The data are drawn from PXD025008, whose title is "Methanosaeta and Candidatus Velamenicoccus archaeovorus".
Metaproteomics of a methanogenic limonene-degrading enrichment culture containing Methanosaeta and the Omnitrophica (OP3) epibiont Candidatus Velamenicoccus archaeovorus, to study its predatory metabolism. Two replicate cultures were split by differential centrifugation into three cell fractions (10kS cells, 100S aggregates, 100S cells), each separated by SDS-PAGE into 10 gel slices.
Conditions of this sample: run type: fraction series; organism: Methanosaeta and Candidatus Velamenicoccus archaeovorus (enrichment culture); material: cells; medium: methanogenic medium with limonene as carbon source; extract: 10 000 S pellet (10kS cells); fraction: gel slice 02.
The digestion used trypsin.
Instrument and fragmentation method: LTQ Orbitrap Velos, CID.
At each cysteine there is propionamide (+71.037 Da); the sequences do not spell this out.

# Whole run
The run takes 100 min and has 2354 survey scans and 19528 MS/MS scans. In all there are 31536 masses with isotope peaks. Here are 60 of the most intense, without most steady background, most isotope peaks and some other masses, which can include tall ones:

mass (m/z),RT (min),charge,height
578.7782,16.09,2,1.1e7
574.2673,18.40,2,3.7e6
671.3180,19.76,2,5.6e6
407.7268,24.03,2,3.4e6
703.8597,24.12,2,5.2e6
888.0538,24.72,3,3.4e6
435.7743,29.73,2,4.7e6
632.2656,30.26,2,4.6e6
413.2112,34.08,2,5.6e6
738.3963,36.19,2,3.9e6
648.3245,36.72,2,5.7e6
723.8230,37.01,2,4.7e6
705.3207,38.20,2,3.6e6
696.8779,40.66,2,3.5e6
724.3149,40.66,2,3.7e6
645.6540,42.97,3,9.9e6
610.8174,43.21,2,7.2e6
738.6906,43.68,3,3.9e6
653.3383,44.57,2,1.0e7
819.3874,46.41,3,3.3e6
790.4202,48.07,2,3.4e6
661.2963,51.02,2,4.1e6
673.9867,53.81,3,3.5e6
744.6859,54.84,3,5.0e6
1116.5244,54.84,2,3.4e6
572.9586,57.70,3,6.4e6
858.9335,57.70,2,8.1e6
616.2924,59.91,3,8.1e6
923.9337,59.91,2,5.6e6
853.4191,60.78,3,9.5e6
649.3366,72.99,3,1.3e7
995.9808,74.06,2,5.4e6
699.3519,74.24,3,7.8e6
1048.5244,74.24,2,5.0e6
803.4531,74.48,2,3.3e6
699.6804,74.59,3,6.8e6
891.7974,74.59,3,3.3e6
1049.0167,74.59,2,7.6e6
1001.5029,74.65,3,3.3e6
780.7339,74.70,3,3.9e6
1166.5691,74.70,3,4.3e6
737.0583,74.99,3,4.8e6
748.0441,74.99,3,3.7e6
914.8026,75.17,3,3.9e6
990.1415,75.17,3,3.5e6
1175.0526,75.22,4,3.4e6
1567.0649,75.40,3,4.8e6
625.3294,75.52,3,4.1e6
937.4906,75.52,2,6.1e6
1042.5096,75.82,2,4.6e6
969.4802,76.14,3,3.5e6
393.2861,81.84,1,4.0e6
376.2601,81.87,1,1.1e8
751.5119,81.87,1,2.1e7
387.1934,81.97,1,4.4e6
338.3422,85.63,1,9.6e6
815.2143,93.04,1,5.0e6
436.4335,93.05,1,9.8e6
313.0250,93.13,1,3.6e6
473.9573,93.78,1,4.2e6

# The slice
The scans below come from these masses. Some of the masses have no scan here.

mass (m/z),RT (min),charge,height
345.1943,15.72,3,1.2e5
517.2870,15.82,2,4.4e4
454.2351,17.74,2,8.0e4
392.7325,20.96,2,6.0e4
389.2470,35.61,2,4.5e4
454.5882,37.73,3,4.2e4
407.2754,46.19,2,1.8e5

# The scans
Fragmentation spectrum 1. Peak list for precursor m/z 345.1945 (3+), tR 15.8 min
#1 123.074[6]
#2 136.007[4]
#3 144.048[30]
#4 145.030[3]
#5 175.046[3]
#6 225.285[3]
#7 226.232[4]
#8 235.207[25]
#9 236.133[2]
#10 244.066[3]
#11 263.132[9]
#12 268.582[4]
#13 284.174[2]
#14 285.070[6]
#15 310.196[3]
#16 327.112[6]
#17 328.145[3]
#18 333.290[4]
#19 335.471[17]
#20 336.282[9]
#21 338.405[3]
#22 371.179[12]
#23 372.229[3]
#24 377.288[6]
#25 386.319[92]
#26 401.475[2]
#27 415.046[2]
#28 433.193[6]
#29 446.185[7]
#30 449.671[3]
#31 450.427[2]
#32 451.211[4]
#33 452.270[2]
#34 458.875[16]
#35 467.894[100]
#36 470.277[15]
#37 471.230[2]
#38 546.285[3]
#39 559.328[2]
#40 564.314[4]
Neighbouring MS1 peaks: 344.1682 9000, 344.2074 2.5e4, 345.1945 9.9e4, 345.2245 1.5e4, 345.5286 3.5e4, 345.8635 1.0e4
Peak assignments: 284.174 = y2 +HK | 470.277 = y4 +VS | 263.132 = b2 +VY | 451.211 = b4 +ST | 564.314 = b5 +I | 452.270 = y4-H2O | 433.193 = b4-H2O | 546.285 = b5-H2O
Sequence: VYSTIVSHK (confidence 90%)

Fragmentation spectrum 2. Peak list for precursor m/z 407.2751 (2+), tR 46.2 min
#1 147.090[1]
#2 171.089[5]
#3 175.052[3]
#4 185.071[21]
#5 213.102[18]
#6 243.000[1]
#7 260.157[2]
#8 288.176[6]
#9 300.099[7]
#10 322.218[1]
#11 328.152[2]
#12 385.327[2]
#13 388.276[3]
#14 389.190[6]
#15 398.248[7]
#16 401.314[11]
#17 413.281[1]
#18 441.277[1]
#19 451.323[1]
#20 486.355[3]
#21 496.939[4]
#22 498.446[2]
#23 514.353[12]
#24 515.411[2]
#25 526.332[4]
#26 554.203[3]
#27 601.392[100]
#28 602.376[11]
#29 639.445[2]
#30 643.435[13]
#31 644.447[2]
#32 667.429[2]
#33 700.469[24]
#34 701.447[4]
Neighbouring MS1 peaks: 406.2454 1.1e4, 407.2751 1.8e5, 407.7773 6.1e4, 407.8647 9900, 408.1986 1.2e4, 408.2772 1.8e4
Peak assignments: 486.355 = y4 | 601.392 = y5 +D | 700.469 = y6 +V | 441.277 = b4 | 667.429 = b6 +II | 413.281 = a4 | 639.445 = a6
Sequence: LVDLIIK (confidence 99%)

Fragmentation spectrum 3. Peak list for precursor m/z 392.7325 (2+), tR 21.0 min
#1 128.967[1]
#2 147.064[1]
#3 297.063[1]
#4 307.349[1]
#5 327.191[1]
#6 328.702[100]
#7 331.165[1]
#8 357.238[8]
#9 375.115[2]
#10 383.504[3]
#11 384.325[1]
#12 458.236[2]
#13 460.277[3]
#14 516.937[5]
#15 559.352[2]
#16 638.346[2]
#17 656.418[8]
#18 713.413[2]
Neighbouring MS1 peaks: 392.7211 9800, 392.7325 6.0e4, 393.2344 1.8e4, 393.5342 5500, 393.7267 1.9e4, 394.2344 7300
Peak assignments: 460.277 = y4 | 559.352 = y5 +V | 656.418 = y6 +P | 328.702 = y6++ | 713.413 = y7 +G | 638.346 = b7
Sequence: AGPVEALK (confidence 99%)

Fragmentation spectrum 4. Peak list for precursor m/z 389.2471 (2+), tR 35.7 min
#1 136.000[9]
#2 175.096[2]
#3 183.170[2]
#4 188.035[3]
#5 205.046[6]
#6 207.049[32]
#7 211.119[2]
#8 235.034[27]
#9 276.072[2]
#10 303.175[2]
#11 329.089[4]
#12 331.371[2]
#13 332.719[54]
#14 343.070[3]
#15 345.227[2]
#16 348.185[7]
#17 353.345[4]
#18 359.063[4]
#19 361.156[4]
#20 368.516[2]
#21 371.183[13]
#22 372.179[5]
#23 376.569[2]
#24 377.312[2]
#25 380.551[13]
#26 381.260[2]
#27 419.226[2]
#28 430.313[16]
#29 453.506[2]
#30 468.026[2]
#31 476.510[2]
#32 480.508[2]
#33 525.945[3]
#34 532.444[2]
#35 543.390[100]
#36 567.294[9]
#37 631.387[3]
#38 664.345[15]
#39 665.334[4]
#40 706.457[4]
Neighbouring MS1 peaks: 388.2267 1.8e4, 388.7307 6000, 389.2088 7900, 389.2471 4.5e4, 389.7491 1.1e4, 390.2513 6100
Peak assignments: 430.313 = y4 | 543.390 = y5 +L | 706.457 = y6 +Y | 348.185 = b3 +AYL | 419.226 = b4 +A | 631.387 = b6 +LV | 345.227 = y6-NH3++
Sequence: AYLALVK (confidence 99%)

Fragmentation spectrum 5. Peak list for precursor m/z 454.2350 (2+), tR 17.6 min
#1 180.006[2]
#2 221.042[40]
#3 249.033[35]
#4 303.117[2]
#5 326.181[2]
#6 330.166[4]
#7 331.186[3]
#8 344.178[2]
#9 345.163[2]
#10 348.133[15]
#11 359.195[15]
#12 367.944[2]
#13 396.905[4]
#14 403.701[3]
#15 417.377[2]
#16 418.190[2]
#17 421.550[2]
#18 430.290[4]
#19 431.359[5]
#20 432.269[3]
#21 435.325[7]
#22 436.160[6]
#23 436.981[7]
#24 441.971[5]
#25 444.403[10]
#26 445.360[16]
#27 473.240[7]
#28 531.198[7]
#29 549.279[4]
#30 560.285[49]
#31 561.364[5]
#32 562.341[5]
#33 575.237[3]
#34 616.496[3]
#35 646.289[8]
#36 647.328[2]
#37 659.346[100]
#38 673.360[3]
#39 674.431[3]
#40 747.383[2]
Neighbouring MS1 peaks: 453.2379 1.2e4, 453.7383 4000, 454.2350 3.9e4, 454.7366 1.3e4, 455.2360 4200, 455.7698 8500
Peak assignments: 359.195 = y3 +PSR | 473.240 = y4 +N | 560.285 = y5 +S | 659.346 = y6 +V | 330.166 = y6++ | 403.701 = y7++ +F | 549.279 = b5 | 646.289 = b6 +P
Sequence: TFVSNPSR (confidence 99%)

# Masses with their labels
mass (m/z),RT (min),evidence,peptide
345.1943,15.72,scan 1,VYSTIVSHK
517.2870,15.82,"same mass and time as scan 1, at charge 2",VYSTIVSHK
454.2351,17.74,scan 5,TFVSNPSR
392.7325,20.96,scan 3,AGPVEALK
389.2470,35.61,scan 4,AYLALVK
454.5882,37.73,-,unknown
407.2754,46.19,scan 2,LVDLIIK